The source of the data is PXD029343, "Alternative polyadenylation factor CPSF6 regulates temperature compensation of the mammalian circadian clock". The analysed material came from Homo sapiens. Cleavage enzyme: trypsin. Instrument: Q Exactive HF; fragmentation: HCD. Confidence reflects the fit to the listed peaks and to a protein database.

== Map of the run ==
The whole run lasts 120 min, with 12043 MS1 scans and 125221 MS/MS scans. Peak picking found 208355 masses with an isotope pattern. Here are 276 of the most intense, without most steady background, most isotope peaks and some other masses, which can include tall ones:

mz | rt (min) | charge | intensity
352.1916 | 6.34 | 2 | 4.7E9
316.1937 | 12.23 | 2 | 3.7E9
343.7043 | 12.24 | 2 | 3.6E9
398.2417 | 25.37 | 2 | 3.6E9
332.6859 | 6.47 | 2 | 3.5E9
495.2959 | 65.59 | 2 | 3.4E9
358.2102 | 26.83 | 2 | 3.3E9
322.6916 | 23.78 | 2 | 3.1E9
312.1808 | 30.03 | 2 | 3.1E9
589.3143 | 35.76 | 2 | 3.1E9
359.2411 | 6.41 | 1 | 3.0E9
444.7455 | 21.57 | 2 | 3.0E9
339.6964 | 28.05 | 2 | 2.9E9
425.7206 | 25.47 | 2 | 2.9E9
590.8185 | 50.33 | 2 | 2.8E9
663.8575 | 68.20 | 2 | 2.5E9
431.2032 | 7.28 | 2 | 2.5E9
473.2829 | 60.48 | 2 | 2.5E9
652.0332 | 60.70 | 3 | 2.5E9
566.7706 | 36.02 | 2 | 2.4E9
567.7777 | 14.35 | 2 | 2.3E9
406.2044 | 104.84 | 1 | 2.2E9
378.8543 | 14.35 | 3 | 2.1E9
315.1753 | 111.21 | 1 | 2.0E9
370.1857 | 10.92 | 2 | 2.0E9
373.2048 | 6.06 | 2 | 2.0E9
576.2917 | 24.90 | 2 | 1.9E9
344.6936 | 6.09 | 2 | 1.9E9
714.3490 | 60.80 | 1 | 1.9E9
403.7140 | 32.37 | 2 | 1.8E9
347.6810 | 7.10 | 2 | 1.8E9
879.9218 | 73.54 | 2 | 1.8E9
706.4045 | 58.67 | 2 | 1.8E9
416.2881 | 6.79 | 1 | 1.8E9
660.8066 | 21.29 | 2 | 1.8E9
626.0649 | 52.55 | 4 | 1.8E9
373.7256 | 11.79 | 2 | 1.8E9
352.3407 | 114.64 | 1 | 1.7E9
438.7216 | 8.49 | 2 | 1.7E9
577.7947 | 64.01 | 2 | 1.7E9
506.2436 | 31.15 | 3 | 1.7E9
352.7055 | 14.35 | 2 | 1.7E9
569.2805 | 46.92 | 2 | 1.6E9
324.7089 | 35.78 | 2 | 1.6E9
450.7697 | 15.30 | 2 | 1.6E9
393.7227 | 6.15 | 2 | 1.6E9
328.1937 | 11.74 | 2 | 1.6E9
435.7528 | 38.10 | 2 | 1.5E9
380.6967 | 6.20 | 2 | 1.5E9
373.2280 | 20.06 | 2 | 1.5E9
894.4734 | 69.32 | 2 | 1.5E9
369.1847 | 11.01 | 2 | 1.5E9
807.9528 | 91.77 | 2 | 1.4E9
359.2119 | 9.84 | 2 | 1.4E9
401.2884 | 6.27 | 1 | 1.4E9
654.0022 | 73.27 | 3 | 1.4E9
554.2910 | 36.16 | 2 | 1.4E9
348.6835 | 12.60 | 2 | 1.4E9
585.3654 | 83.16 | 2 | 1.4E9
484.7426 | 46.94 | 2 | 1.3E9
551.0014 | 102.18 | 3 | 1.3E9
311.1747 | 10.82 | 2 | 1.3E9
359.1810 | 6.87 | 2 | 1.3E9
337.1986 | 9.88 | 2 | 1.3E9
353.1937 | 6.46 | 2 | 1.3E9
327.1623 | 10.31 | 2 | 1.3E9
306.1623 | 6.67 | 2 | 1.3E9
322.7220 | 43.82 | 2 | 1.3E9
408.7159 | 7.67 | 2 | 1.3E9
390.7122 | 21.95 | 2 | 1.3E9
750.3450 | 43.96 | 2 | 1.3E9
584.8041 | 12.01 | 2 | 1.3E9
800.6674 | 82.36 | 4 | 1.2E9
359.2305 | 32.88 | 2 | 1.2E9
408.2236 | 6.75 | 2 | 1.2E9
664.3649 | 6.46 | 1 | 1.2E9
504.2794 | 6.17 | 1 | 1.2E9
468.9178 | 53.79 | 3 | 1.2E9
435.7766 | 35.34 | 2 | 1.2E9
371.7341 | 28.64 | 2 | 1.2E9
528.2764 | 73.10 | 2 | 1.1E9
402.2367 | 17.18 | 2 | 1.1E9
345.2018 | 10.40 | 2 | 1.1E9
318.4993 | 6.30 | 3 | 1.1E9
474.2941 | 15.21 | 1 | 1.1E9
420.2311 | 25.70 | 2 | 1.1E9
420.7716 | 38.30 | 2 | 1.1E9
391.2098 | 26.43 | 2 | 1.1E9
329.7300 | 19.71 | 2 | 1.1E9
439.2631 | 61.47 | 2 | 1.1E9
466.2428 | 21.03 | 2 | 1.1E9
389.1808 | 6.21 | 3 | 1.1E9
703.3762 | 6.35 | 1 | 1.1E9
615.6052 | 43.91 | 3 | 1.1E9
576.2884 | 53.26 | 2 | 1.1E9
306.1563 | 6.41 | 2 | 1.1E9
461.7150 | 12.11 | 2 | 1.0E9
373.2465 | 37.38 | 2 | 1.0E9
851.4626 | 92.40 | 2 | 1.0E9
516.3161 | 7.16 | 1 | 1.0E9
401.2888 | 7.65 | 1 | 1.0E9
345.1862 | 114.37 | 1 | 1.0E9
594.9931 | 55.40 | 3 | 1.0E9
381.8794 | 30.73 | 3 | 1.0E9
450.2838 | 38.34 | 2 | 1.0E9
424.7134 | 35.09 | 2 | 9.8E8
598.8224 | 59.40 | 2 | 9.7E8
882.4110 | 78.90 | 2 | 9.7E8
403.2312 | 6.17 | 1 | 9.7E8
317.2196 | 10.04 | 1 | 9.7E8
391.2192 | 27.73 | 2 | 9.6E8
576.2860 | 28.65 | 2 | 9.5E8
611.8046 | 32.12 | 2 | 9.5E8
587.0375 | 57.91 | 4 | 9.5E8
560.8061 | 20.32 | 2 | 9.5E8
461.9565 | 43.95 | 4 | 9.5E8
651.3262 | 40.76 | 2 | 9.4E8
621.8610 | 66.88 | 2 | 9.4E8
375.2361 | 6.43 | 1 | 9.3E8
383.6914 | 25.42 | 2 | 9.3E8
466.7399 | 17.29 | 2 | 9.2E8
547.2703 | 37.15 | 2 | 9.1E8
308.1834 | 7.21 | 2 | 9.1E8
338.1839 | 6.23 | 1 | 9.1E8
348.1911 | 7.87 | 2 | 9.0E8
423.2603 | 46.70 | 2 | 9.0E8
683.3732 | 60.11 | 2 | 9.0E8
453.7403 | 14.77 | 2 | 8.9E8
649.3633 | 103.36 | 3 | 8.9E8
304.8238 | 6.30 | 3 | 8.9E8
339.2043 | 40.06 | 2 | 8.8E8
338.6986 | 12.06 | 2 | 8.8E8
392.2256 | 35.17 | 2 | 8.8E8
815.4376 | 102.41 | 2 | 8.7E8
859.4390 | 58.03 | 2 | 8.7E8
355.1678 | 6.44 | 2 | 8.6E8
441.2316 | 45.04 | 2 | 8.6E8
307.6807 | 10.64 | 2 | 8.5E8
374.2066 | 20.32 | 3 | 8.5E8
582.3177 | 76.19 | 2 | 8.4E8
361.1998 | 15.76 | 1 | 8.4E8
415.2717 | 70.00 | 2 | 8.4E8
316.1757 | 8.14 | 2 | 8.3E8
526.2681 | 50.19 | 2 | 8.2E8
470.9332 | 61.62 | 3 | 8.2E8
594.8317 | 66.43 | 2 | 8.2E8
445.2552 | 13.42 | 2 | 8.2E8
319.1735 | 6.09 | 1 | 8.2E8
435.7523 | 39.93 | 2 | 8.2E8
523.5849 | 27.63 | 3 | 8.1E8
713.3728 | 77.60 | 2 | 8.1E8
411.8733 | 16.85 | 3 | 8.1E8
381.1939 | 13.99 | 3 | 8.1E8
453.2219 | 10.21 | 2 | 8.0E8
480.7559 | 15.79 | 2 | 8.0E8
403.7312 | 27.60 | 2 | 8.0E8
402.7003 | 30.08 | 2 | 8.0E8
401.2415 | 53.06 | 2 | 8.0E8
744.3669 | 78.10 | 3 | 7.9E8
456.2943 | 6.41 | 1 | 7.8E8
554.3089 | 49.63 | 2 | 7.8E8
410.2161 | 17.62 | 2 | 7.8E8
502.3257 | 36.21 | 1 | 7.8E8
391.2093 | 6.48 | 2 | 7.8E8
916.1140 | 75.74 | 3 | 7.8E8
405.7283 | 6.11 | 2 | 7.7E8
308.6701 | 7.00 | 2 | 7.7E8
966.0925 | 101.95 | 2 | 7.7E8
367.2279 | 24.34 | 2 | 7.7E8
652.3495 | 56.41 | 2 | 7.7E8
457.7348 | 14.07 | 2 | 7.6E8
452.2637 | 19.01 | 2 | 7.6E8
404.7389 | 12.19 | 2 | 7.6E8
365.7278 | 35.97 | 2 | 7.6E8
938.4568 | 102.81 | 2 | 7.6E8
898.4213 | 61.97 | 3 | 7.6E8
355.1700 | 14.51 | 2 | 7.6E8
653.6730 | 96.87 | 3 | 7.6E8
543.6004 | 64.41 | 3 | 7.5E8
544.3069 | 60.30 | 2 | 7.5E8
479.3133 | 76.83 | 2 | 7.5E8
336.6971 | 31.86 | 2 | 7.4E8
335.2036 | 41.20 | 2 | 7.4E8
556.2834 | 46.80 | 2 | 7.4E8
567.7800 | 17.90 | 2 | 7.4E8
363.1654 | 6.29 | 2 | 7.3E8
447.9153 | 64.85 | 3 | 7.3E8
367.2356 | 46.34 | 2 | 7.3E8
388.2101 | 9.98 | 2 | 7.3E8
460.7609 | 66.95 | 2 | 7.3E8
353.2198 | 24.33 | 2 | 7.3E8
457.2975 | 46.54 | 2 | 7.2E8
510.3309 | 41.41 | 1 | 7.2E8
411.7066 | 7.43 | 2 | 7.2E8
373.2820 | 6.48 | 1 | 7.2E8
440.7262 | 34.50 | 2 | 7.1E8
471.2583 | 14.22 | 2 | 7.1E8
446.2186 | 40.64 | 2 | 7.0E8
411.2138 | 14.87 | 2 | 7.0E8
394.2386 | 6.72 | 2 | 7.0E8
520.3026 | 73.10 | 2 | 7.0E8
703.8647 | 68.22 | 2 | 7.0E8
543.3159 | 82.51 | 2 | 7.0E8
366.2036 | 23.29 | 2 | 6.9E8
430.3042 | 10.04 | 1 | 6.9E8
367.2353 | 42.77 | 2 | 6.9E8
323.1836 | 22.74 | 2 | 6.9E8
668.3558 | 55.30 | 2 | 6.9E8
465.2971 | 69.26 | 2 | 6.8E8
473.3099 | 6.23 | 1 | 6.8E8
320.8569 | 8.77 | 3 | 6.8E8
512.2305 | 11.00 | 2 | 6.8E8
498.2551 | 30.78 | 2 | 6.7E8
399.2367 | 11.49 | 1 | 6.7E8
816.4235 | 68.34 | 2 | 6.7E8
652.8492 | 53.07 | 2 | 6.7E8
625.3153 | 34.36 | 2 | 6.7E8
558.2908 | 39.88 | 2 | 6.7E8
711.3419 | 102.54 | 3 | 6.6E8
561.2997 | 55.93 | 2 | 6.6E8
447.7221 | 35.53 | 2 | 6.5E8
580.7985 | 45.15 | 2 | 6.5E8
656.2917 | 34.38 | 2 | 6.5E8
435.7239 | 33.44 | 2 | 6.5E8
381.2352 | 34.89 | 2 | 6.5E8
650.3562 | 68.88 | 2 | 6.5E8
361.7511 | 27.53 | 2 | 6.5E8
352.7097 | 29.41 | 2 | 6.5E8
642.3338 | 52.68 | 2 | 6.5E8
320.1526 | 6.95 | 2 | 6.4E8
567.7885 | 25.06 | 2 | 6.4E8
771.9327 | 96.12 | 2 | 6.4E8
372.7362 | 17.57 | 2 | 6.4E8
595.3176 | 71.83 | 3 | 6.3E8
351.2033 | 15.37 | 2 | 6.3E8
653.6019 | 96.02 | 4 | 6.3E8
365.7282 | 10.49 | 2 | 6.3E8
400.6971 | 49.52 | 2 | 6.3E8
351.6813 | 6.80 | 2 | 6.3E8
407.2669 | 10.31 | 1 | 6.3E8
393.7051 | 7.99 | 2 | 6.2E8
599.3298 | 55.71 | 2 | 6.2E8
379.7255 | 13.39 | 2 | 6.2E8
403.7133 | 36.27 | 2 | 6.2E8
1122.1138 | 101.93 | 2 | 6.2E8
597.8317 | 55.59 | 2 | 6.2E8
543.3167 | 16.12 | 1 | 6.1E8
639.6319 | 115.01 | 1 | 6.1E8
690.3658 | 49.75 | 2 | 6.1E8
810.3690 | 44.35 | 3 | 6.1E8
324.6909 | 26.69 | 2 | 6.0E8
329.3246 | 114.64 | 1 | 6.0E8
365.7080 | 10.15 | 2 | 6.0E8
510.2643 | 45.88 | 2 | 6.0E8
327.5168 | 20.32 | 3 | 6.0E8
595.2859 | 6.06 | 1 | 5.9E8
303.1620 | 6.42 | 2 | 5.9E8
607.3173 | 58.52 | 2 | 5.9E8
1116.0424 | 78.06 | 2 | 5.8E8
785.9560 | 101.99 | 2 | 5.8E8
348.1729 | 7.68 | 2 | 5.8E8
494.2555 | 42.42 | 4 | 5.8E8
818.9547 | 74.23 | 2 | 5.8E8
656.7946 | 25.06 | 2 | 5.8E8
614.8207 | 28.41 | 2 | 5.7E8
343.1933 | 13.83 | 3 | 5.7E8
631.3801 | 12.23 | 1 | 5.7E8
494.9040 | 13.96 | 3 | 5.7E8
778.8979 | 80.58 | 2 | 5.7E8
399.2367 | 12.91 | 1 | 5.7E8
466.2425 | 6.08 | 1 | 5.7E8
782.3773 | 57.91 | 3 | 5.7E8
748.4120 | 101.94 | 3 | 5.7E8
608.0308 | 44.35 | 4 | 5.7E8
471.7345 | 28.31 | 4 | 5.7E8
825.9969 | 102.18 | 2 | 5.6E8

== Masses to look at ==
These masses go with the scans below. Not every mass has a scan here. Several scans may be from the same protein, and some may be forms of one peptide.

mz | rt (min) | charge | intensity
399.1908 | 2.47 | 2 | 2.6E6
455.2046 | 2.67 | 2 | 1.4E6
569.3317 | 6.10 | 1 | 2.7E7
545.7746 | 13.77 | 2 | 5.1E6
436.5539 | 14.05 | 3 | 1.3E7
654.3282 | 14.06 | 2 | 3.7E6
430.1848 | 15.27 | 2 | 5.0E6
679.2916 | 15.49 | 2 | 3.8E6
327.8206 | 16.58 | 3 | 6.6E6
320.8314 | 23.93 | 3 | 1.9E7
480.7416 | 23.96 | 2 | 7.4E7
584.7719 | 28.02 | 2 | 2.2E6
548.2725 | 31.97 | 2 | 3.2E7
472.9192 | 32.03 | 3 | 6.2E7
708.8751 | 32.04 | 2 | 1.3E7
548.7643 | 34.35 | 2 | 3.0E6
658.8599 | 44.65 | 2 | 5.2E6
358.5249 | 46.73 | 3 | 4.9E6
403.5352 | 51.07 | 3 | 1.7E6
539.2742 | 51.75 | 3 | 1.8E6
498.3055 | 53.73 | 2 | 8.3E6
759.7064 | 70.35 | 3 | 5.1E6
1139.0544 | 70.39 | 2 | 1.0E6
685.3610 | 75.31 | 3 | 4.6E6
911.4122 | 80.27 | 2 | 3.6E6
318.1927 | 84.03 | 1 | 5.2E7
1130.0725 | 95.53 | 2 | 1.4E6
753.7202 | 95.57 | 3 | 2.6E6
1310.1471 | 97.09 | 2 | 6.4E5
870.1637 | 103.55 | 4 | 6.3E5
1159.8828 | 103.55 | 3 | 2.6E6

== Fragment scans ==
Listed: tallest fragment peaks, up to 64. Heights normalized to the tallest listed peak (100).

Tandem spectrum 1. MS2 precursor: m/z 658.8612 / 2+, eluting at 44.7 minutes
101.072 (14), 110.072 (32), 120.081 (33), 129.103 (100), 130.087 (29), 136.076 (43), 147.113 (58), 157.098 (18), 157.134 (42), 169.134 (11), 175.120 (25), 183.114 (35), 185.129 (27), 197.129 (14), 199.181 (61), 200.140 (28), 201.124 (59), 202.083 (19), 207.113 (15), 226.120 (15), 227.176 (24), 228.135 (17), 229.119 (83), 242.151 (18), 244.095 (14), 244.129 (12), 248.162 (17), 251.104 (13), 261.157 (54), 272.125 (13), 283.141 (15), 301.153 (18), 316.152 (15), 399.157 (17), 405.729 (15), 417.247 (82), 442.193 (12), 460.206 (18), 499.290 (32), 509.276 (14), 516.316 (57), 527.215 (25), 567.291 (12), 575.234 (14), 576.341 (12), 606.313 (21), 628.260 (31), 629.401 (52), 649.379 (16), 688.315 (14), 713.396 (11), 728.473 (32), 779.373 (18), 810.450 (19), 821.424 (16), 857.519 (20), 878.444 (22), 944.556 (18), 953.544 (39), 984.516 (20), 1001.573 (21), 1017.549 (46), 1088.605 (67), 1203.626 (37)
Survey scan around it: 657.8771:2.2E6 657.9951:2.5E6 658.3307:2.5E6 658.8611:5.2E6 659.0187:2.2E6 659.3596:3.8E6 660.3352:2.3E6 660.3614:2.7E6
First choice: IDSGSEVIVGVNK 99%
Peaks accounted for:
129.103 y1-H2O
130.087 y1-NH3
147.113 y1
157.098 internal-VG
201.124 a2
229.119 b2
244.129 y2-NH3
261.157 y2
316.152 b3
417.247 y4
442.193 b5-H2O
460.206 b5
499.290 y5-NH3
516.316 y5
629.401 y6
688.315 b7
728.473 y7
857.519 y8
1001.573 y10
1088.605 y11
1203.626 y12

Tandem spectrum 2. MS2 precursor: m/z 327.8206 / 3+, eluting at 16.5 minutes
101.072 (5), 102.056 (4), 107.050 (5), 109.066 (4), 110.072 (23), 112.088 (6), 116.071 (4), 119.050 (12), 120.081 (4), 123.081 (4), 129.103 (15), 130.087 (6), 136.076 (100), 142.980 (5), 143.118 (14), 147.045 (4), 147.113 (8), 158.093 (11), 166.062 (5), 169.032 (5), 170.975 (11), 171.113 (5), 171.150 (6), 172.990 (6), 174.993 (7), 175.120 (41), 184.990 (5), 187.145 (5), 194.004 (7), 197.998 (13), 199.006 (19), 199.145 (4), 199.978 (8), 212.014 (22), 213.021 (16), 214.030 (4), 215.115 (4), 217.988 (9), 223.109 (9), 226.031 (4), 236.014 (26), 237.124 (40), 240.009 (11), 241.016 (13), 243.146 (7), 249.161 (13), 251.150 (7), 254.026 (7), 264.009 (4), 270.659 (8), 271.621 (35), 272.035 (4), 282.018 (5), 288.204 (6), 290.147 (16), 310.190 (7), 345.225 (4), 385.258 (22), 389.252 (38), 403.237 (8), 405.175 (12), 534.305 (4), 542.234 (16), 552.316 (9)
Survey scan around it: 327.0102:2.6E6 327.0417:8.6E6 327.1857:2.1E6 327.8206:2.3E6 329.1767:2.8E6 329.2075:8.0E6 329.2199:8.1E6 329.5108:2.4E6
First choice: YYLHDDR 99%
Peaks accounted for:
110.072 immonium H
112.088 immonium R-NH3
136.076 immonium Y
158.093 y1-NH3
175.120 y1
271.621 y4++
290.147 y2
405.175 y3
542.234 y4

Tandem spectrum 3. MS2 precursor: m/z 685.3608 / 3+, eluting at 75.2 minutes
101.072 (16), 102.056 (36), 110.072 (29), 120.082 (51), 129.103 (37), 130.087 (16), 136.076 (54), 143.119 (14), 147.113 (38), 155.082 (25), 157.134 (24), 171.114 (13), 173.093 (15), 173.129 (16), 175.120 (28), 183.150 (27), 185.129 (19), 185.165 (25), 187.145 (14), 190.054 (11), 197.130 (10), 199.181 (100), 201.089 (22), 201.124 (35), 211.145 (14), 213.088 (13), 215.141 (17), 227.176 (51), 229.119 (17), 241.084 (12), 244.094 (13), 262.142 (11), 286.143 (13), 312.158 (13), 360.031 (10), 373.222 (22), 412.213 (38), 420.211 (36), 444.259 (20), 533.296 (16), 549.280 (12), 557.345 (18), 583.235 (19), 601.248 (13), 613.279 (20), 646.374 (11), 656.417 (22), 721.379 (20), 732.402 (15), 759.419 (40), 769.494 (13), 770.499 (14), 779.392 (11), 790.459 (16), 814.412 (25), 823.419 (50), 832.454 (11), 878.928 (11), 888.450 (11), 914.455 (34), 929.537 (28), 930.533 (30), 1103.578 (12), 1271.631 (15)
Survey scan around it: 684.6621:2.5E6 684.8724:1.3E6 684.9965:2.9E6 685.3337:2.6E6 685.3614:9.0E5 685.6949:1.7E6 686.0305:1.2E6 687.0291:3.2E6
First choice: ILAEADGLSTNHWLIGTDK 99%
Peaks accounted for:
102.056 immonium E
110.072 immonium H
129.103 y1-H2O
130.087 y1-NH3
147.113 y1
173.093 y3-H2O++
199.181 a2
227.176 b2
244.094 internal-ADG
262.142 y2
286.143 internal-DGL
420.211 y4
533.296 y5
646.374 y6
721.379 y13++
814.412 y15++
832.454 y7
878.928 y16++
888.450 b17-NH3++
914.455 y17++
1271.631 y11

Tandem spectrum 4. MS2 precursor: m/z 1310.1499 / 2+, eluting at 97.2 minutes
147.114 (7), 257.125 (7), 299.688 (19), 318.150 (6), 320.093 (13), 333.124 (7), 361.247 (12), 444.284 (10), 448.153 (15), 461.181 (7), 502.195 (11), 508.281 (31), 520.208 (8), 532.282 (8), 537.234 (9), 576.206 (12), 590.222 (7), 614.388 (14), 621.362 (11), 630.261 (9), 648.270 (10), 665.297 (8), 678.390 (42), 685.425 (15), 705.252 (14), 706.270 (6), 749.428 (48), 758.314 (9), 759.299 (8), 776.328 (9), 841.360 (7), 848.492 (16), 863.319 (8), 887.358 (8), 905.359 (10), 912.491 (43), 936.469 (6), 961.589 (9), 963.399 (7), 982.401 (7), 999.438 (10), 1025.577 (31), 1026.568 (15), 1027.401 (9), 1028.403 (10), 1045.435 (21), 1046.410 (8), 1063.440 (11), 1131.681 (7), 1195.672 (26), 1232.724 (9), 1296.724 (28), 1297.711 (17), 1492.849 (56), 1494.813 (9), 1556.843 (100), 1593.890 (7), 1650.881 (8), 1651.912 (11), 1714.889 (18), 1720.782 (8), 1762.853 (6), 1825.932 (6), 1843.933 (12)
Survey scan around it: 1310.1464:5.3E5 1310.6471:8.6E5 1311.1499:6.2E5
First choice: TVDGM(ox)QQEGTPYTGILYAGIM(ox)LTK 99%
Peaks accounted for:
147.114 y1
257.125 internal-QQ
318.150 internal-GIM(ox)
320.093 internal-DGM(ox)
333.124 internal-GM(ox)Q
361.247 y3
444.284 y4-CH4SO
448.153 internal-DGM(ox)Q
461.181 internal-GM(ox)QQ
502.195 b5-H2O
508.281 y4
520.208 b5
532.282 internal-PYTGI
614.388 y6-CH4SO
621.362 y5
630.261 b6-H2O
648.270 b6
678.390 y6
685.425 y7-CH4SO
749.428 y7
758.314 b7-H2O
759.299 b7-NH3
776.328 b7
848.492 y8-CH4SO
887.358 b8-H2O
905.359 b8
912.491 y8
999.438 b10-CH4SO
1025.577 y9
1045.435 b10-H2O
1046.410 b10-NH3
1063.440 b10
1131.681 y11-CH4SO
1195.672 y11
1232.724 y12-CH4SO
1296.724 y12
1492.849 y14-CH4SO
1556.843 y14
1593.890 y15-CH4SO
1714.889 y16
1825.932 y17-H2O
1843.933 y17

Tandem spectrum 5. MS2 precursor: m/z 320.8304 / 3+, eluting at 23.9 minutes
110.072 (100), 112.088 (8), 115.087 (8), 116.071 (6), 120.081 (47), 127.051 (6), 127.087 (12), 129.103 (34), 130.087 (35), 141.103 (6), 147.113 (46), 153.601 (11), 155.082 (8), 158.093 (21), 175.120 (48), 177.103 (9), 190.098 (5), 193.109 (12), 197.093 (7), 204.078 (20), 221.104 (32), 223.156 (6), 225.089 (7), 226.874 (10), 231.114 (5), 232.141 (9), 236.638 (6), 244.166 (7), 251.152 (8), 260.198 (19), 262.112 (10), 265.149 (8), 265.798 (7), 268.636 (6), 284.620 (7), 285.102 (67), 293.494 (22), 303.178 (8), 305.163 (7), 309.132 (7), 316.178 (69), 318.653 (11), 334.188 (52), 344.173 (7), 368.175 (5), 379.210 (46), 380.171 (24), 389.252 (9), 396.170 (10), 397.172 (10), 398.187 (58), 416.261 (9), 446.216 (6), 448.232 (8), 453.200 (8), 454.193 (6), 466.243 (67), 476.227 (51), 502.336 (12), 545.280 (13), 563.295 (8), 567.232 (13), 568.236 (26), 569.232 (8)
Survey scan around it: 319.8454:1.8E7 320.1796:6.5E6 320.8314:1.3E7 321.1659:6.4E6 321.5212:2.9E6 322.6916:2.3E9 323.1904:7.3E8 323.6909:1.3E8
First choice: HM(ox)LPSGFR 99%
Peaks accounted for:
110.072 immonium H
112.088 immonium R-NH3
120.081 immonium F
158.093 y1-NH3
175.120 y1
221.104 b2-CH4SO
285.102 b2
305.163 y2-NH3
334.188 b3-CH4SO
379.210 y3
398.187 b3
448.232 y4-H2O
466.243 y4
545.280 y5-H2O
563.295 y5

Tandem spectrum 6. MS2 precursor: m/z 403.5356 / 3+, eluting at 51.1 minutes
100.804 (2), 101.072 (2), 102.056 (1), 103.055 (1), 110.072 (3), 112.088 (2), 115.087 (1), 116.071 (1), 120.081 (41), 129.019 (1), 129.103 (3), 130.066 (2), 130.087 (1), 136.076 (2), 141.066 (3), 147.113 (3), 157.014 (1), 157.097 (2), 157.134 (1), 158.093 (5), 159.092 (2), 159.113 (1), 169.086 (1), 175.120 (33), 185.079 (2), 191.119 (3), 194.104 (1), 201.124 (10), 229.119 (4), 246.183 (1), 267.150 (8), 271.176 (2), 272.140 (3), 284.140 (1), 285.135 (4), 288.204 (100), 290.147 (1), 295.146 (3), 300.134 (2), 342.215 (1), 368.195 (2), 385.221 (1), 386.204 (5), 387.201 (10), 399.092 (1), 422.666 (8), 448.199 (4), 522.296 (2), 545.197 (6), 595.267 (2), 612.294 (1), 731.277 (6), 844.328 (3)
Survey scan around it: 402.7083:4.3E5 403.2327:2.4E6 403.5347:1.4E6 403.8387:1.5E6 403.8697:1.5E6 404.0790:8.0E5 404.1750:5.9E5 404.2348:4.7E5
First choice: FHYFQVPDR 99%
Peaks accounted for:
101.072 immonium Q
110.072 immonium H
112.088 immonium R-NH3
120.081 immonium F
136.076 immonium Y
158.093 y1-NH3
175.120 y1
194.104 y3++
272.140 y2-H2O
285.135 b2
290.147 y2
387.201 y3
448.199 b3
595.267 b4

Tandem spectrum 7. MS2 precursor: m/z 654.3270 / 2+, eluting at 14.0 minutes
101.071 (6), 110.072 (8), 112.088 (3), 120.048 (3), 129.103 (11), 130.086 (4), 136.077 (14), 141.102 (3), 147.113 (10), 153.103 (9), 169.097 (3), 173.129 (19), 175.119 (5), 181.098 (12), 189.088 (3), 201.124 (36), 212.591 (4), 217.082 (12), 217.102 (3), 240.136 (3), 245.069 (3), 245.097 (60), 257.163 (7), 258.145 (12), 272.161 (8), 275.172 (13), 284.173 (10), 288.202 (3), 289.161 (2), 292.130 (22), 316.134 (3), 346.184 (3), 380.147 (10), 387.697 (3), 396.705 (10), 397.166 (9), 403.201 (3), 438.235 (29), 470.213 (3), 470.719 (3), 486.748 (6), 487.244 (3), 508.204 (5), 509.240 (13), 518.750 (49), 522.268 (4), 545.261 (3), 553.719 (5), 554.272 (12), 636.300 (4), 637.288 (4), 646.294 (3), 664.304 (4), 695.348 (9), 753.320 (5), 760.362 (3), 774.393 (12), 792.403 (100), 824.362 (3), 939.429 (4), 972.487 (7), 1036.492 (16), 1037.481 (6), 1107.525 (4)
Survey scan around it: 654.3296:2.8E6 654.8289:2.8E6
First choice: TVAPM(ox)PPAQDHK 99%
Peaks accounted for:
101.071 immonium Q
110.072 immonium H
129.103 y1-H2O
130.086 y1-NH3
141.102 internal-AP-CO
147.113 y1
169.097 internal-AP
173.129 a2
201.124 b2
217.102 internal-PM(ox)-CO
245.097 internal-PM(ox)
272.161 b3
284.173 y2
316.134 internal-APM(ox)
387.697 y7-H2O++
396.705 y7++
486.748 y9-CH4SO++
509.240 internal-PPAQD
518.750 y9++
522.268 y10-CH4SO++
545.261 y10-H2O++
554.272 y10++
646.294 internal-PPAQDH
695.348 y6
774.393 y7-H2O
792.403 y7
939.429 y8
972.487 y9-CH4SO
1036.492 y9
1107.525 y10

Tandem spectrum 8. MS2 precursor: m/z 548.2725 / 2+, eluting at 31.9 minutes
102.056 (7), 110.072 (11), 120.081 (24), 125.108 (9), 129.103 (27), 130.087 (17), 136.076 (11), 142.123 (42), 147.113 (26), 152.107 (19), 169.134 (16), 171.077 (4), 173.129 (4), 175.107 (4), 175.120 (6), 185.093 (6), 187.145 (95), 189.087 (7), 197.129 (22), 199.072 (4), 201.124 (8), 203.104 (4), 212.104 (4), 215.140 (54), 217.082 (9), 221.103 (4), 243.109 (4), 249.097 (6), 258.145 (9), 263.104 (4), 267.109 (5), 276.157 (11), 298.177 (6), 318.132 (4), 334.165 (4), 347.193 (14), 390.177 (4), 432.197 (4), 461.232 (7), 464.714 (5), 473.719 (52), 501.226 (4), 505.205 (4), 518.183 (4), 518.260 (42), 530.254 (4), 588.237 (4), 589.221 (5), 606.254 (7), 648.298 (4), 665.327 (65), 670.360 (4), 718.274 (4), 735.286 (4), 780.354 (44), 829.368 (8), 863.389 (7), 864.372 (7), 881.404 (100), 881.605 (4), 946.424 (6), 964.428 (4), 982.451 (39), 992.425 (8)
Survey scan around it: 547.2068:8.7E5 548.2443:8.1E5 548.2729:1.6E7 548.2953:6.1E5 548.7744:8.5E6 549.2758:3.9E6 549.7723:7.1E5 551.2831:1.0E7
First choice: LTTDFGNAEK 99%
Peaks accounted for:
102.056 immonium E
120.081 immonium F
129.103 y1-H2O
130.087 y1-NH3
147.113 y1
175.107 internal-TT-CO
185.093 internal-TT-H2O
187.145 a2
189.087 internal-TD-CO
197.129 b2-H2O
199.072 internal-TD-H2O
203.104 internal-TT
215.140 b2
217.082 internal-TD
243.109 internal-GNA
258.145 y2-H2O
263.104 internal-DF
276.157 y2
298.177 b3-H2O
318.132 internal-TTD
347.193 y3
390.177 internal-FGNA
432.197 y8-H2O++
461.232 y4
518.260 y5
648.298 y6-NH3
665.327 y6
780.354 y7
863.389 y8-H2O
864.372 y8-NH3
881.404 y8
982.451 y9

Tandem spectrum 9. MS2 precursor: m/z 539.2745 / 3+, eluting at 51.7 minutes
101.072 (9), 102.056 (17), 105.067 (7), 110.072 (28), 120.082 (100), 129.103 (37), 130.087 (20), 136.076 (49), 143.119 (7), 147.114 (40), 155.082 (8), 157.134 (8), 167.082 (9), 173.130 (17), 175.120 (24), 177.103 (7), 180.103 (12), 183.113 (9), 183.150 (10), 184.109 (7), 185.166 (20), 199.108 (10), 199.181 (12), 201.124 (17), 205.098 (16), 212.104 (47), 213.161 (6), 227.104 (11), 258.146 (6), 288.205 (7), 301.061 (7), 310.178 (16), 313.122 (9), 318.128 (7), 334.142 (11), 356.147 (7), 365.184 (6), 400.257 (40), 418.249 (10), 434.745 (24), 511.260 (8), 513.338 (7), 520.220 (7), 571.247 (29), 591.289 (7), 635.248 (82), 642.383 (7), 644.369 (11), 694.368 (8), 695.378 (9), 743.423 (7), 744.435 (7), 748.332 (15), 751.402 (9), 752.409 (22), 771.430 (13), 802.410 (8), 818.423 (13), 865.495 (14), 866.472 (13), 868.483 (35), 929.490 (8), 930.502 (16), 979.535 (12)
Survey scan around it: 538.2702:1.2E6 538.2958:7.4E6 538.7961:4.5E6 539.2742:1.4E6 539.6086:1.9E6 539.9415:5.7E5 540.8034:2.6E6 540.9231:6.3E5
First choice: RDTM(ox)DLPEELPGVK 99%
Peaks accounted for:
102.056 immonium E
129.103 y1-H2O
130.087 y1-NH3
147.114 y1
318.128 b5++
356.147 internal-PEE
400.257 y4
434.745 y8++
513.338 y5
520.220 b4
571.247 b5-CH4SO
635.248 b5
642.383 y6
748.332 b6
771.430 y7
868.483 y8

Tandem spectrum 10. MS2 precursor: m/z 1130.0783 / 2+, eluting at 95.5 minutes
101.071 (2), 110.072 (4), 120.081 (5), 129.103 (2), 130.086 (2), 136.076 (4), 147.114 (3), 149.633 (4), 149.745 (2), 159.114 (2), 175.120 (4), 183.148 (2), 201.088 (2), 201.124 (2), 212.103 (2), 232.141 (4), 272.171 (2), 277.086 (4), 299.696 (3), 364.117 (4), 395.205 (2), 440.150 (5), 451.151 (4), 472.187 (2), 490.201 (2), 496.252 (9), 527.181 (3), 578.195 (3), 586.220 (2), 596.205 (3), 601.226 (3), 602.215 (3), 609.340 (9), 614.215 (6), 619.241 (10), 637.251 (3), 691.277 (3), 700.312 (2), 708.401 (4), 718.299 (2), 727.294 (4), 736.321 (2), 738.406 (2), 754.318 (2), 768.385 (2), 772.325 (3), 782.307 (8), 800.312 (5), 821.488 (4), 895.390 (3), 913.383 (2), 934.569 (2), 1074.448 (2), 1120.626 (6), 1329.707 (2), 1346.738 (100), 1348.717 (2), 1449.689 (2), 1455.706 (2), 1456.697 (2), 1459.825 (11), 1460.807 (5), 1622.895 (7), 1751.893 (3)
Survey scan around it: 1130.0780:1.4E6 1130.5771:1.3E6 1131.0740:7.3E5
First choice: SVSSM(ox)EYIPEGEILVITYGR 99%
Peaks accounted for:
136.076 immonium Y
159.114 a2
175.120 y1
232.141 y2
277.086 internal-M(ox)E
364.117 internal-SM(ox)E
395.205 y3
440.150 internal-M(ox)EY
451.151 internal-SSM(ox)E
490.201 b5-H2O
496.252 y4
527.181 internal-SM(ox)EY
609.340 y5
619.241 b6-H2O
637.251 b6
708.401 y6
736.321 b7-CH4SO
772.325 a7
782.307 b7-H2O
800.312 b7
821.488 y7
895.390 b8-H2O
913.383 b8
934.569 y8
1120.626 y10
1329.707 y12-NH3
1346.738 y12
1459.825 y13
1622.895 y14
1751.893 y15

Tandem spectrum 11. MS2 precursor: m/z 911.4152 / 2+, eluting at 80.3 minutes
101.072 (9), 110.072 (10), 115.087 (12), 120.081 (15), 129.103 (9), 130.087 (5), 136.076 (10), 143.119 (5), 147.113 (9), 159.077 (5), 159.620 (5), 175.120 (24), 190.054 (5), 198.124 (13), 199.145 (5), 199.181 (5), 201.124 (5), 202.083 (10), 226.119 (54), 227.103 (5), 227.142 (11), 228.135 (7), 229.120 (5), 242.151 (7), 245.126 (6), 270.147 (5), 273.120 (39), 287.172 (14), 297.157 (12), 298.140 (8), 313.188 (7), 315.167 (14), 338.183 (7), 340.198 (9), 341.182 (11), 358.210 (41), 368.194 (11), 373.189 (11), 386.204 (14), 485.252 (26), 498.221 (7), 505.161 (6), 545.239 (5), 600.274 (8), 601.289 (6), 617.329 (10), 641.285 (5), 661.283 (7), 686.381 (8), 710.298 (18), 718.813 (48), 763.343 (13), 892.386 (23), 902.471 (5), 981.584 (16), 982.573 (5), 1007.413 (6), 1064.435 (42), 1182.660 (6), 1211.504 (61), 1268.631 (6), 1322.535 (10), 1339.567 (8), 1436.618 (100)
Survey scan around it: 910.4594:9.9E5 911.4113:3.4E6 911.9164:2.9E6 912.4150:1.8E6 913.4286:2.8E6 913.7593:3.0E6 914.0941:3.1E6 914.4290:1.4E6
First choice: ASGGLPQFGDEYDFYR 99%
Peaks accounted for:
101.072 immonium Q
120.081 immonium F
136.076 immonium Y
159.077 b2
175.120 y1
198.124 internal-PQ-CO
202.083 internal-SGG
226.119 internal-PQ
228.135 internal-GGL
245.126 a4
273.120 b4
315.167 internal-SGGL
338.183 y2
358.210 a5
368.194 b5-H2O
373.189 internal-PQF
386.204 b5
485.252 y3
545.239 internal-PQFGD
600.274 y4
661.283 y10-H2O++
710.298 y11-NH3++
718.813 y11++
763.343 y5
892.386 y6
1007.413 y7
1064.435 y8
1211.504 y9
1322.535 y10-NH3
1339.567 y10
1436.618 y11

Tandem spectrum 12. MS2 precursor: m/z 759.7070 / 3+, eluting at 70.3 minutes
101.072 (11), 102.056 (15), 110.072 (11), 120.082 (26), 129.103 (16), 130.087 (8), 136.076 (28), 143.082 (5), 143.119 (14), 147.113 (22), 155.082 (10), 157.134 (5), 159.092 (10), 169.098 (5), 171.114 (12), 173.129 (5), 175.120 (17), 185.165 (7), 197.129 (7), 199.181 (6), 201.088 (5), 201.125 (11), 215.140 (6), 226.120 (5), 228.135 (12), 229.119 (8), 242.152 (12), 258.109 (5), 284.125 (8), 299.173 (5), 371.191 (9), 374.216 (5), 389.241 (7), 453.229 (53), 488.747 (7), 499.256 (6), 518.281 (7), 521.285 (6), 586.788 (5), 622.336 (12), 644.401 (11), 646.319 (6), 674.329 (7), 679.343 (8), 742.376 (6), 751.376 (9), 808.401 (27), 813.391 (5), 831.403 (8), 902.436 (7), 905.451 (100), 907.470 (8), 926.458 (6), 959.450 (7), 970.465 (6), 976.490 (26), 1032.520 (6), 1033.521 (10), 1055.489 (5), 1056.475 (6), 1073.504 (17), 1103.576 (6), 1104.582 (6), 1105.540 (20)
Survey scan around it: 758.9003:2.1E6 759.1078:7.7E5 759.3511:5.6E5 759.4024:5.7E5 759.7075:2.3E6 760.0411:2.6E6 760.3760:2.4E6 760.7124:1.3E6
First choice: GLGAAEFGGAAGNVEAPGETFAQR 99%
Peaks accounted for:
101.072 immonium Q
102.056 immonium E
120.082 immonium F
143.082 internal-AA
143.119 a2
155.082 internal-PG
169.098 internal-AP
171.114 b2
175.120 y1
201.088 internal-AE
201.125 internal-VE-CO
226.120 internal-APG
228.135 b3
229.119 internal-VE
242.152 internal-LGA
284.125 internal-PGE
299.173 b4
374.216 y3
453.229 y8++
488.747 y9++
499.256 b6
521.285 y4
622.336 y5
646.319 b7
751.376 y6
808.401 y7
813.391 b10-H2O
831.403 b10
902.436 b11
905.451 y8
976.490 y9
1055.489 b13-H2O
1056.475 b13-NH3
1073.504 b13
1105.540 y10

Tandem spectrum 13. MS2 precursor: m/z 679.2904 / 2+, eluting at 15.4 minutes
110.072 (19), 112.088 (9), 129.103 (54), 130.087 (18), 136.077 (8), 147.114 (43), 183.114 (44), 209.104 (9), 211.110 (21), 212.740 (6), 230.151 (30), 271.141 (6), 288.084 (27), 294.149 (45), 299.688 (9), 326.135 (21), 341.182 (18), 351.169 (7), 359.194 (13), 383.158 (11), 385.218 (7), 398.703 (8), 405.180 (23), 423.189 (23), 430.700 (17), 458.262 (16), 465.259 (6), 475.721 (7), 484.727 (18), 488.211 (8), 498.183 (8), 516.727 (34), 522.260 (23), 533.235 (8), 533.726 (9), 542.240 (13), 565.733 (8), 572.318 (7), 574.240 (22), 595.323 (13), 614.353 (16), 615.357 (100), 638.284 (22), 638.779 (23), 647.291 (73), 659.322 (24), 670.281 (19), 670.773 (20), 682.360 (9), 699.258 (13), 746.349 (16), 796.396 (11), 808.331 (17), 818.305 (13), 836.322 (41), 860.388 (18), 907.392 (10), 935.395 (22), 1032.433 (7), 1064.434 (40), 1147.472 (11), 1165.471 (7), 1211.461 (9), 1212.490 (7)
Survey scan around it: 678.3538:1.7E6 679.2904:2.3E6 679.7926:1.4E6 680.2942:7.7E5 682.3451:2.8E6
First choice: (pyro)-QVDGDNSHVEM(ox)K 99%
Peaks accounted for:
110.072 immonium H
129.103 y1-H2O
130.087 y1-NH3
147.114 y1
183.114 a2
211.110 b2
230.151 y2-CH4SO
288.084 internal-DGD
294.149 y2
326.135 b3
359.194 y3-CH4SO
383.158 b4
398.703 y7-CH4SO++
405.180 y3-H2O
423.189 y3
430.700 y7++
458.262 y4-CH4SO
484.727 y9-CH4SO++
488.211 y8++
498.183 b5
516.727 y9++
522.260 y4
542.240 y10-CH4SO++
565.733 y10-NH3++
574.240 y10++
595.323 y5-CH4SO
647.291 prec-CH4SO++
659.322 y5
670.281 prec-H2O++
670.773 prec-NH3++
699.258 b7
746.349 y6
796.396 y7-CH4SO
818.305 b8-H2O
836.322 b8
860.388 y7
907.392 a9
935.395 b9
1032.433 y9
1064.434 b10
1147.472 y10
1211.461 b11

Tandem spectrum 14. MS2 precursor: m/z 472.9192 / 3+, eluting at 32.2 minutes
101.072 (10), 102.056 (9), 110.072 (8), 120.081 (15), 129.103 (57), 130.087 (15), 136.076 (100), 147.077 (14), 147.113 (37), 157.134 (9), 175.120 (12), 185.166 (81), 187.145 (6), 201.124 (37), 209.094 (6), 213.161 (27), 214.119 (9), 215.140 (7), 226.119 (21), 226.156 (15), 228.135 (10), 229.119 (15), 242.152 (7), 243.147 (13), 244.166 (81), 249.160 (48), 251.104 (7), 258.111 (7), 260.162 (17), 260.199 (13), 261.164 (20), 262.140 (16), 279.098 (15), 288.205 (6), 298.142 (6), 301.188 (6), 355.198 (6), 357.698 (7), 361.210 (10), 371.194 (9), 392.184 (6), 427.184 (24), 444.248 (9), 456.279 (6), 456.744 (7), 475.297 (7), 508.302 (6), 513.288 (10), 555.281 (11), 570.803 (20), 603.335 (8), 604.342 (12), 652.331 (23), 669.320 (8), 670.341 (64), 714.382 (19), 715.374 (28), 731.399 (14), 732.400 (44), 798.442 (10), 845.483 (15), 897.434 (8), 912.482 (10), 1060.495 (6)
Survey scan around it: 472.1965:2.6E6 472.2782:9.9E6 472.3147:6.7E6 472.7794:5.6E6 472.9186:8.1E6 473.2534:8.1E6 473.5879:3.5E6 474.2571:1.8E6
First choice: IYDLNKPEAEPK 99%
Peaks accounted for:
102.056 immonium E
129.103 y1-H2O
130.087 y1-NH3
136.076 immonium Y
147.113 y1
226.156 y2-H2O
244.166 y2
249.160 a2
298.142 internal-PEA
355.198 y3-H2O
392.184 b3
427.184 internal-PEAE
444.248 y4
456.744 y8++
513.288 y9++
555.281 y5-H2O
570.803 y10++
652.331 y11++
670.341 y6
798.442 y7
912.482 y8

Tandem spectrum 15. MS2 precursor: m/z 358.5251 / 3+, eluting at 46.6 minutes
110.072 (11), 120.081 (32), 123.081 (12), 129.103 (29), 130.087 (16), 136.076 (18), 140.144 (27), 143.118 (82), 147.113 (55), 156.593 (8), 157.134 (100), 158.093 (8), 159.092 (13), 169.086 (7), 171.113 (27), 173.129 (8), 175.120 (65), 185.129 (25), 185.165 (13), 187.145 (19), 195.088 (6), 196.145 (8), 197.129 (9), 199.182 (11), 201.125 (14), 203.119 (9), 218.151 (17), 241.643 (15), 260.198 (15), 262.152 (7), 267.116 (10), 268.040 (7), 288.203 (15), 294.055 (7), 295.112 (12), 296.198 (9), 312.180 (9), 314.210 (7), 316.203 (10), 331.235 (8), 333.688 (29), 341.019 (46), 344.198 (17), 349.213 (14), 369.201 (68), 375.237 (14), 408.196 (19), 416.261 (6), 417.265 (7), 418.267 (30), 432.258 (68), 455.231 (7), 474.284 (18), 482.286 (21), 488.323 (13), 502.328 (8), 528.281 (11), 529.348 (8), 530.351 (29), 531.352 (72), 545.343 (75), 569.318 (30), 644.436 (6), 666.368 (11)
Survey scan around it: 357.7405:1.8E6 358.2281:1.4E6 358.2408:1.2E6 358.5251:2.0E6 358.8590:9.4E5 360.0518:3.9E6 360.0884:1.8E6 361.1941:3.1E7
First choice: M(ox)FLPSLGHR 99%
Peaks accounted for:
110.072 immonium H
120.081 immonium F
156.593 y2++
158.093 y1-NH3
175.120 y1
241.643 y4++
267.116 a2
295.112 b2
312.180 y2
333.688 y6++
344.198 b3-CH4SO
369.201 y3
408.196 b3
482.286 y4
528.281 b5-CH4SO
569.318 y5
666.368 y6

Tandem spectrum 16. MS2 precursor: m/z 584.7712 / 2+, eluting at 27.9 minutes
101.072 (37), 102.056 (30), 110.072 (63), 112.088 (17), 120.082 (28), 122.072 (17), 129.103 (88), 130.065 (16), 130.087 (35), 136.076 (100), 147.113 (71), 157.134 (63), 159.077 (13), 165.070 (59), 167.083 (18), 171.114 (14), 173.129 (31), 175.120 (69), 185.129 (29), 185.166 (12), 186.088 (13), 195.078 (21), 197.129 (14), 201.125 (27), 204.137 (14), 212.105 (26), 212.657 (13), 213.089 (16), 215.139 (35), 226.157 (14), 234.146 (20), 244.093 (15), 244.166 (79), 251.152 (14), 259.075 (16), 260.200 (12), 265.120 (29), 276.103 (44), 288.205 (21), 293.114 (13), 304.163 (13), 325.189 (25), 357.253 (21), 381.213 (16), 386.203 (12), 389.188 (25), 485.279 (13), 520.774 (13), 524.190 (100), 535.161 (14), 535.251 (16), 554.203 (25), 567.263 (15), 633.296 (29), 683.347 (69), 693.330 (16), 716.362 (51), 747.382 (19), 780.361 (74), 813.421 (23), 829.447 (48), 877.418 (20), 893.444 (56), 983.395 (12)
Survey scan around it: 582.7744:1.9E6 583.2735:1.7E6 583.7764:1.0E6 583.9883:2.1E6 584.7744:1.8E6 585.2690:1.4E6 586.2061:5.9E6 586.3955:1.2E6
First choice: M(ox)QLSEIM(ox)ER 99%
Peaks accounted for:
101.072 immonium Q
102.056 immonium E
112.088 immonium R-NH3
175.120 y1
212.105 b2-CH4SO
259.075 b2-NH3
276.103 b2
304.163 y2
325.189 b3-CH4SO
389.188 b3
693.330 y5
716.362 y6-CH4SO
780.361 y6
829.447 y7-CH4SO
893.444 y7

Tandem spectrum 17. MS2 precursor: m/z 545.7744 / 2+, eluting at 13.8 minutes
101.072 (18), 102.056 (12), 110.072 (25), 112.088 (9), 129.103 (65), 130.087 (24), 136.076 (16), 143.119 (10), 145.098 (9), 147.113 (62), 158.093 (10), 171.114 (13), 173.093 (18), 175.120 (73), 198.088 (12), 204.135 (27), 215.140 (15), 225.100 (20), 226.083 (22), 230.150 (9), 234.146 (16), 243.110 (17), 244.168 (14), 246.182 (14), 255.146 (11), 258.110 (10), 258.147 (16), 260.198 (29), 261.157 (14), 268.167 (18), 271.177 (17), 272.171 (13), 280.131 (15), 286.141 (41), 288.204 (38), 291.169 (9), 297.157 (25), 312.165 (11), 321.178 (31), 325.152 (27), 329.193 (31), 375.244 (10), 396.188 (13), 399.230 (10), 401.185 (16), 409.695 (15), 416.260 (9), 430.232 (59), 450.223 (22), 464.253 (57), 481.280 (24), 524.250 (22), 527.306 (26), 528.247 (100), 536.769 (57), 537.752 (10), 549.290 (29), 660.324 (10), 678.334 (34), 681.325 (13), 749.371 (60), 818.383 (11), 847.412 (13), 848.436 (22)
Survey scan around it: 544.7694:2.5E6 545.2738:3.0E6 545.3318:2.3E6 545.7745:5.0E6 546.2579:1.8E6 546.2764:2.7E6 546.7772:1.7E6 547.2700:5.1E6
First choice: QNVAEVESSK 99%
Peaks accounted for:
101.072 a1
102.056 immonium E
129.103 y1-H2O
130.087 y1-NH3
147.113 y1
225.100 b2-H2O
226.083 b2-NH3
234.146 y2
243.110 b2
321.178 y3
325.152 b3-NH3
396.188 b4-NH3
450.223 y4
524.250 b5-H2O
536.769 prec-H2O++
549.290 y5
660.324 y6-H2O
678.334 y6
749.371 y7
848.436 y8

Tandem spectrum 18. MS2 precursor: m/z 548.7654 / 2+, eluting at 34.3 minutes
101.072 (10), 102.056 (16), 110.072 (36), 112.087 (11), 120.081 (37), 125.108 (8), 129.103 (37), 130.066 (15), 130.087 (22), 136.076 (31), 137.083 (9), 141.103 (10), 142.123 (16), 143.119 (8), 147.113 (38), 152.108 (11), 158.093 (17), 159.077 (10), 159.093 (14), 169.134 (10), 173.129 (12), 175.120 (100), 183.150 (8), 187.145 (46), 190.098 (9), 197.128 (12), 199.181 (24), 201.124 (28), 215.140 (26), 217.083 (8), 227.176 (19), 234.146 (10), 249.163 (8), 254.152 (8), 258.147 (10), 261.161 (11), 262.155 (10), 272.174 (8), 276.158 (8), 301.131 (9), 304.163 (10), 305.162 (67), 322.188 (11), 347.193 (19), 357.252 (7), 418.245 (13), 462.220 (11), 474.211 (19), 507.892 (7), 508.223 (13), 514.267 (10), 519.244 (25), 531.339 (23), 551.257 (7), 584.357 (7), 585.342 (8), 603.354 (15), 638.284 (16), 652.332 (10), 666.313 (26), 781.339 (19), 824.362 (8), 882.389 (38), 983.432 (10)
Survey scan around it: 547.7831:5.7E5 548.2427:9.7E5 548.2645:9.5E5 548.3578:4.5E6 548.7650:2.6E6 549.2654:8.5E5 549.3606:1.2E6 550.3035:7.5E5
Against scan 8, the neutral mass is about 0.99 Da heavier. Recurring here: scan 8's b2, y1, y2 and y3. Shifted by that mass: that scan's y4 to 462.220, y5 to 519.244, y6 to 666.313, y7 to 781.339, y8 to 882.389.
First choice: LTTDFGN(deam)AEK 99%
Peaks accounted for:
102.056 immonium E
120.081 immonium F
129.103 y1-H2O
130.087 y1-NH3
147.113 y1
187.145 a2
197.128 b2-H2O
215.140 b2
258.147 y2-H2O
276.158 y2
347.193 y3
462.220 y4
519.244 y5
666.313 y6
781.339 y7
882.389 y8
983.432 y9

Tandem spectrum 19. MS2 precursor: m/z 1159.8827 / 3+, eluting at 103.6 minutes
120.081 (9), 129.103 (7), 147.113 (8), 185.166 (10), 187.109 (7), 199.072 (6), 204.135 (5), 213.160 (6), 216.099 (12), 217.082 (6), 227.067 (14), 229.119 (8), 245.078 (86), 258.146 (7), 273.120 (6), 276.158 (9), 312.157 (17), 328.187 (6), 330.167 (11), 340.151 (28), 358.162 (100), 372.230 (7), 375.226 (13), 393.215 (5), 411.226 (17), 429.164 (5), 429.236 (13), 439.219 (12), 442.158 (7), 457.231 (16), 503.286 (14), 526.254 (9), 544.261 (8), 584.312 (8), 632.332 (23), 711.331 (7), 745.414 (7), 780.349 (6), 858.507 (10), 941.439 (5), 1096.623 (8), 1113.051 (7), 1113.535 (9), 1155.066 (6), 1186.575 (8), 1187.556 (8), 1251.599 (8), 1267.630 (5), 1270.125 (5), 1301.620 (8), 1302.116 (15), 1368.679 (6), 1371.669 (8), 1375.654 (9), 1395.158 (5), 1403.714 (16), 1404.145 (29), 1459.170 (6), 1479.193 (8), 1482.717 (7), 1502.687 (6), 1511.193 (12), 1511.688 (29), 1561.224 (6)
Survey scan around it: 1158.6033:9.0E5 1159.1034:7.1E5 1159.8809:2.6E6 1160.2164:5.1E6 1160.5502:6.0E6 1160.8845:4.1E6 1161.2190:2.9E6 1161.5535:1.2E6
First choice: EDLVSQGFTEFTIEDFHNTFM(ox)DLIEQVEK 99%
Peaks accounted for:
120.081 immonium F
129.103 y1-H2O
147.113 y1
185.166 internal-LV-CO
187.109 internal-VS
213.160 internal-LV
216.099 internal-SQ
217.082 a2
227.067 b2-H2O
229.119 internal-DL
245.078 b2
258.146 y2-H2O
273.120 internal-SQG
276.158 y2
328.187 internal-DLV
330.167 a3
340.151 b3-H2O
358.162 b3
375.226 y3
429.236 a4
439.219 b4-H2O
457.231 b4
503.286 y4
526.254 b5-H2O
544.261 b5
632.332 y5
711.331 b7-H2O
745.414 y6
858.507 y7
941.439 y15++
1113.051 y18++
1186.575 y19++
1267.630 y10
1301.620 y21++
1302.116 y21++ isotope
1368.679 y11
1395.158 y23-NH3++
1459.170 y24-NH3++
1479.193 b25-H2O++
1482.717 y12
1502.687 y25-NH3++
1511.193 y25++
1511.688 y25++ isotope

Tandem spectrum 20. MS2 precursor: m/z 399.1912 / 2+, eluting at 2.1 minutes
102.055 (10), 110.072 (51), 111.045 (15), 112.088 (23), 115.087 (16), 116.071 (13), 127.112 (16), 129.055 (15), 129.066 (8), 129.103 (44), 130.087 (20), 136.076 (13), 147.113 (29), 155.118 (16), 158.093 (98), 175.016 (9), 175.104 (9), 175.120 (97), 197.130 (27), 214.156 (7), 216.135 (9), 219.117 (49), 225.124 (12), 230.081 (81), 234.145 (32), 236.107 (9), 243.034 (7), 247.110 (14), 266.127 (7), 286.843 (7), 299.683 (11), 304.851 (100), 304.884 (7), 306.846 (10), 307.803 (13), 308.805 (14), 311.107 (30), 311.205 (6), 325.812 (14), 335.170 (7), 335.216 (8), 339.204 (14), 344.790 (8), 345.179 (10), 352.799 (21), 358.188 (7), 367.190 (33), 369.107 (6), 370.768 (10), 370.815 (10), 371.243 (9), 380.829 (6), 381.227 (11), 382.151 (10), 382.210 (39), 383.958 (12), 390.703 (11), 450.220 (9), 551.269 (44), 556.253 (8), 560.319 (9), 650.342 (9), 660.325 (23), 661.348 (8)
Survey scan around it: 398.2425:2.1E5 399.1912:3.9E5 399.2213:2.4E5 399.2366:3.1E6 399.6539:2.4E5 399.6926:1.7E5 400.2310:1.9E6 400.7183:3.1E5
First choice: M(ox)VTSESK 99%
Peaks accounted for:
102.055 immonium E
129.103 y1-H2O
130.087 y1-NH3
147.113 y1
216.135 y2-H2O
219.117 a2
234.145 y2
247.110 b2
345.179 y3-H2O
367.190 prec-CH4SO++
450.220 y4
551.269 y5
650.342 y6

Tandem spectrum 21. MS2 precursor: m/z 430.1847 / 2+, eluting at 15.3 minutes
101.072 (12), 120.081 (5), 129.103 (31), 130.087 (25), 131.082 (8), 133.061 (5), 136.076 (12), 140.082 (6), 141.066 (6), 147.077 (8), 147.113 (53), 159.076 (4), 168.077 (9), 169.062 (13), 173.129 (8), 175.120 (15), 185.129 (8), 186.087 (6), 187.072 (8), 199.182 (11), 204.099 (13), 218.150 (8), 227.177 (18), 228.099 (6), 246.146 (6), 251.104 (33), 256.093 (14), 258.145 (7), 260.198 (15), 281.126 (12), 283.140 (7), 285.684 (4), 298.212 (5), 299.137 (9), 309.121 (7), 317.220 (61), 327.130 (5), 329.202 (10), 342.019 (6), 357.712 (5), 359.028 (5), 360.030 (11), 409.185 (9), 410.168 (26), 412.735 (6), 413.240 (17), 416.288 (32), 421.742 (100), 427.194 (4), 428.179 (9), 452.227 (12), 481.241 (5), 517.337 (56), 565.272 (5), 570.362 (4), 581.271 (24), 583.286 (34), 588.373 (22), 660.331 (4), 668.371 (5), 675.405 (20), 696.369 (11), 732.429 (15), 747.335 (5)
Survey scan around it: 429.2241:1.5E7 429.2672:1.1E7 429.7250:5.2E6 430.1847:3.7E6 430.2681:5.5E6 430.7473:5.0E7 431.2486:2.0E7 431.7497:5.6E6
First choice: unidentified

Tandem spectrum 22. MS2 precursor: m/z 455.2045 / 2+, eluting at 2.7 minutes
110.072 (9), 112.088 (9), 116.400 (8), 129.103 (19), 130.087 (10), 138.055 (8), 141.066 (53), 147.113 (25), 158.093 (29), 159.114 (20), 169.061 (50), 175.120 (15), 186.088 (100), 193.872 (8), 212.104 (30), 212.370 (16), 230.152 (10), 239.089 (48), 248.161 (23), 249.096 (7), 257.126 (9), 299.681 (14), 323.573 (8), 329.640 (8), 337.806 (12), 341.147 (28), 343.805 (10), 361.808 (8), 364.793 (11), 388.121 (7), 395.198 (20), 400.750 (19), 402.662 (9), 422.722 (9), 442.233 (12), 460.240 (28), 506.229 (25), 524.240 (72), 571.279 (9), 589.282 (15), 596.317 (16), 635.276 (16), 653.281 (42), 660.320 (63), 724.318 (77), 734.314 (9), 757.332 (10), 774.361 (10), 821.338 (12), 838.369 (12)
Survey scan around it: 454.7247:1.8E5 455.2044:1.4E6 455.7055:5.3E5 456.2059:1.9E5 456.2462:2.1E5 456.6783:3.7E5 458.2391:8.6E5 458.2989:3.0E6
First choice: ANAEEM(ox)TK 99%
Peaks accounted for:
129.103 y1-H2O
130.087 y1-NH3
147.113 y1
158.093 a2
169.061 b2-NH3
186.088 b2
230.152 y2-H2O
248.161 y2
257.126 b3
395.198 y3
460.240 y4-CH4SO
506.229 y4-H2O
524.240 y4
589.282 y5-CH4SO
635.276 y5-H2O
653.281 y5
660.320 y6-CH4SO
724.318 y6
774.361 y7-CH4SO
821.338 y7-NH3
838.369 y7

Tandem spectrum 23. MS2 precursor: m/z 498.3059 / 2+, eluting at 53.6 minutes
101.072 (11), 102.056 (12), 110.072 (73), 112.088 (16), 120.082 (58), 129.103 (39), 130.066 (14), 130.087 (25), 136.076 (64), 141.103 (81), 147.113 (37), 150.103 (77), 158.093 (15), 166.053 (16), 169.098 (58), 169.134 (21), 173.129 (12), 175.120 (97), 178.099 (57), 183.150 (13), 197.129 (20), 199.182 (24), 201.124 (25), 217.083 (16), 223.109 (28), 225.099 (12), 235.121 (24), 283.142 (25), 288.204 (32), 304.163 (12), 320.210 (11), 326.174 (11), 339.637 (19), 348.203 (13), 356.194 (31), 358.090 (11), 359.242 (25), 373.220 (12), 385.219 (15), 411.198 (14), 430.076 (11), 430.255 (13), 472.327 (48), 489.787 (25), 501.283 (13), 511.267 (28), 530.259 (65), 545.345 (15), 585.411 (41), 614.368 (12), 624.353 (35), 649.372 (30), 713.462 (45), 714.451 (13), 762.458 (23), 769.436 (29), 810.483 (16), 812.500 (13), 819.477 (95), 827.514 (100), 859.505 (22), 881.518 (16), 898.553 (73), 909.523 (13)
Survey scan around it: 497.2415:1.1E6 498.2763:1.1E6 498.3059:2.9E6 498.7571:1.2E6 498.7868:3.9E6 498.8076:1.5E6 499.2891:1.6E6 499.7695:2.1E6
First choice: PANQLLALR 90%
Peaks accounted for:
101.072 immonium Q
112.088 immonium R-NH3
141.103 a2
158.093 y1-NH3
169.098 b2
175.120 y1
283.142 b3
288.204 y2
356.194 internal-NQL
359.242 y3
411.198 b4
472.327 y4
489.787 prec-NH3++
585.411 y5
810.483 y7-NH3
827.514 y7
881.518 y8-NH3
898.553 y8

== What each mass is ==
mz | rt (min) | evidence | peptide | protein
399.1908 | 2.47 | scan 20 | M(ox)VTSESK | TFRC
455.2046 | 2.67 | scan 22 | ANAEEM(ox)TK | HDAC1
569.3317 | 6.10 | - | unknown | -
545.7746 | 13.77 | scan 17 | QNVAEVESSK | SRFBP1
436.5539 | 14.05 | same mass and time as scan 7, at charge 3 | TVAPM(ox)PPAQDHK | GART
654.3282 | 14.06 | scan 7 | TVAPM(ox)PPAQDHK | GART
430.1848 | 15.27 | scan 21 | unknown | -
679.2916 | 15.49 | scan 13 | (pyro)-QVDGDNSHVEM(ox)K | TFRC
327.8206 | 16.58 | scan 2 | YYLHDDR | THRAP3
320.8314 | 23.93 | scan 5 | HM(ox)LPSGFR | RPL32
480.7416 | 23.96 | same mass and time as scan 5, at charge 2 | HM(ox)LPSGFR | RPL32
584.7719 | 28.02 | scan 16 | M(ox)QLSEIM(ox)ER | NOP14
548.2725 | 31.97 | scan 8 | LTTDFGNAEK | TFRC
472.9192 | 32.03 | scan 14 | IYDLNKPEAEPK | STRAP
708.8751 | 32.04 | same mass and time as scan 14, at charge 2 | IYDLNKPEAEPK | STRAP
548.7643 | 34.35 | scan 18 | LTTDFGN(deam)AEK | TFRC
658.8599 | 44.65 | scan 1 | IDSGSEVIVGVNK | MMUT
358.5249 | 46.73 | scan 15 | M(ox)FLPSLGHR | EXOSC10
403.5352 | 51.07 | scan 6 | FHYFQVPDR | NAGK
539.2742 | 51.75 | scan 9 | RDTM(ox)DLPEELPGVK | MMUT
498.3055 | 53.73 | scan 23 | PANQLLALR | -
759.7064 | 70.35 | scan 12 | GLGAAEFGGAAGNVEAPGETFAQR | POLR2M
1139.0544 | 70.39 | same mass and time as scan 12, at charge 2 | GLGAAEFGGAAGNVEAPGETFAQR | POLR2M
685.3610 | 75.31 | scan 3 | ILAEADGLSTNHWLIGTDK | NAGK
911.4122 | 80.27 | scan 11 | ASGGLPQFGDEYDFYR | EXOSC10
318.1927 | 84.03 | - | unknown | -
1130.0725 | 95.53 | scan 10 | SVSSM(ox)EYIPEGEILVITYGR | STRAP
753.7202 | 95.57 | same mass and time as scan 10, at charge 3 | SVSSM(ox)EYIPEGEILVITYGR | STRAP
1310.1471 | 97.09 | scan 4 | TVDGM(ox)QQEGTPYTGILYAGIM(ox)LTK | GART
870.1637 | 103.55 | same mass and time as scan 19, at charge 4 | EDLVSQGFTEFTIEDFHNTFM(ox)DLIEQVEK | OTUB1
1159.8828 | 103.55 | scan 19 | EDLVSQGFTEFTIEDFHNTFM(ox)DLIEQVEK | OTUB1

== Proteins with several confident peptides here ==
- Scans 1 and 9: 2 peptides of Methylmalonyl-CoA mutase, mitochondrial (MMUT, P22033). These scans cover residues 76-89 and 479-491 of its 750 residues.
- Scans 3 and 6: 2 peptides of N-acetyl-D-glucosamine kinase (NAGK, Q9UJ70). These scans cover residues 26-44 and 189-197 of its 344 residues.
- Scans 4 and 7: 2 peptides of Trifunctional purine biosynthetic protein adenosine-3 (GART, P22102). These scans cover residues 208-219 and 258-281 of its 1010 residues.
- Scans 8, 13, 18 and 20: 3 peptides of Transferrin receptor protein 1 (TFRC, P02786). These scans cover residues 28-39, 365-371 and 656-665 of its 760 residues.
- Scans 10 and 14: 2 peptides of Serine-threonine kinase receptor-associated protein (STRAP, Q9Y3F4). These scans cover residues 126-137 and 185-204 of its 350 residues.
- Scans 11 and 15: 2 peptides of Exosome complex component 10 (EXOSC10, Q01780). These scans cover residues 49-64 and 694-702 of its 885 residues.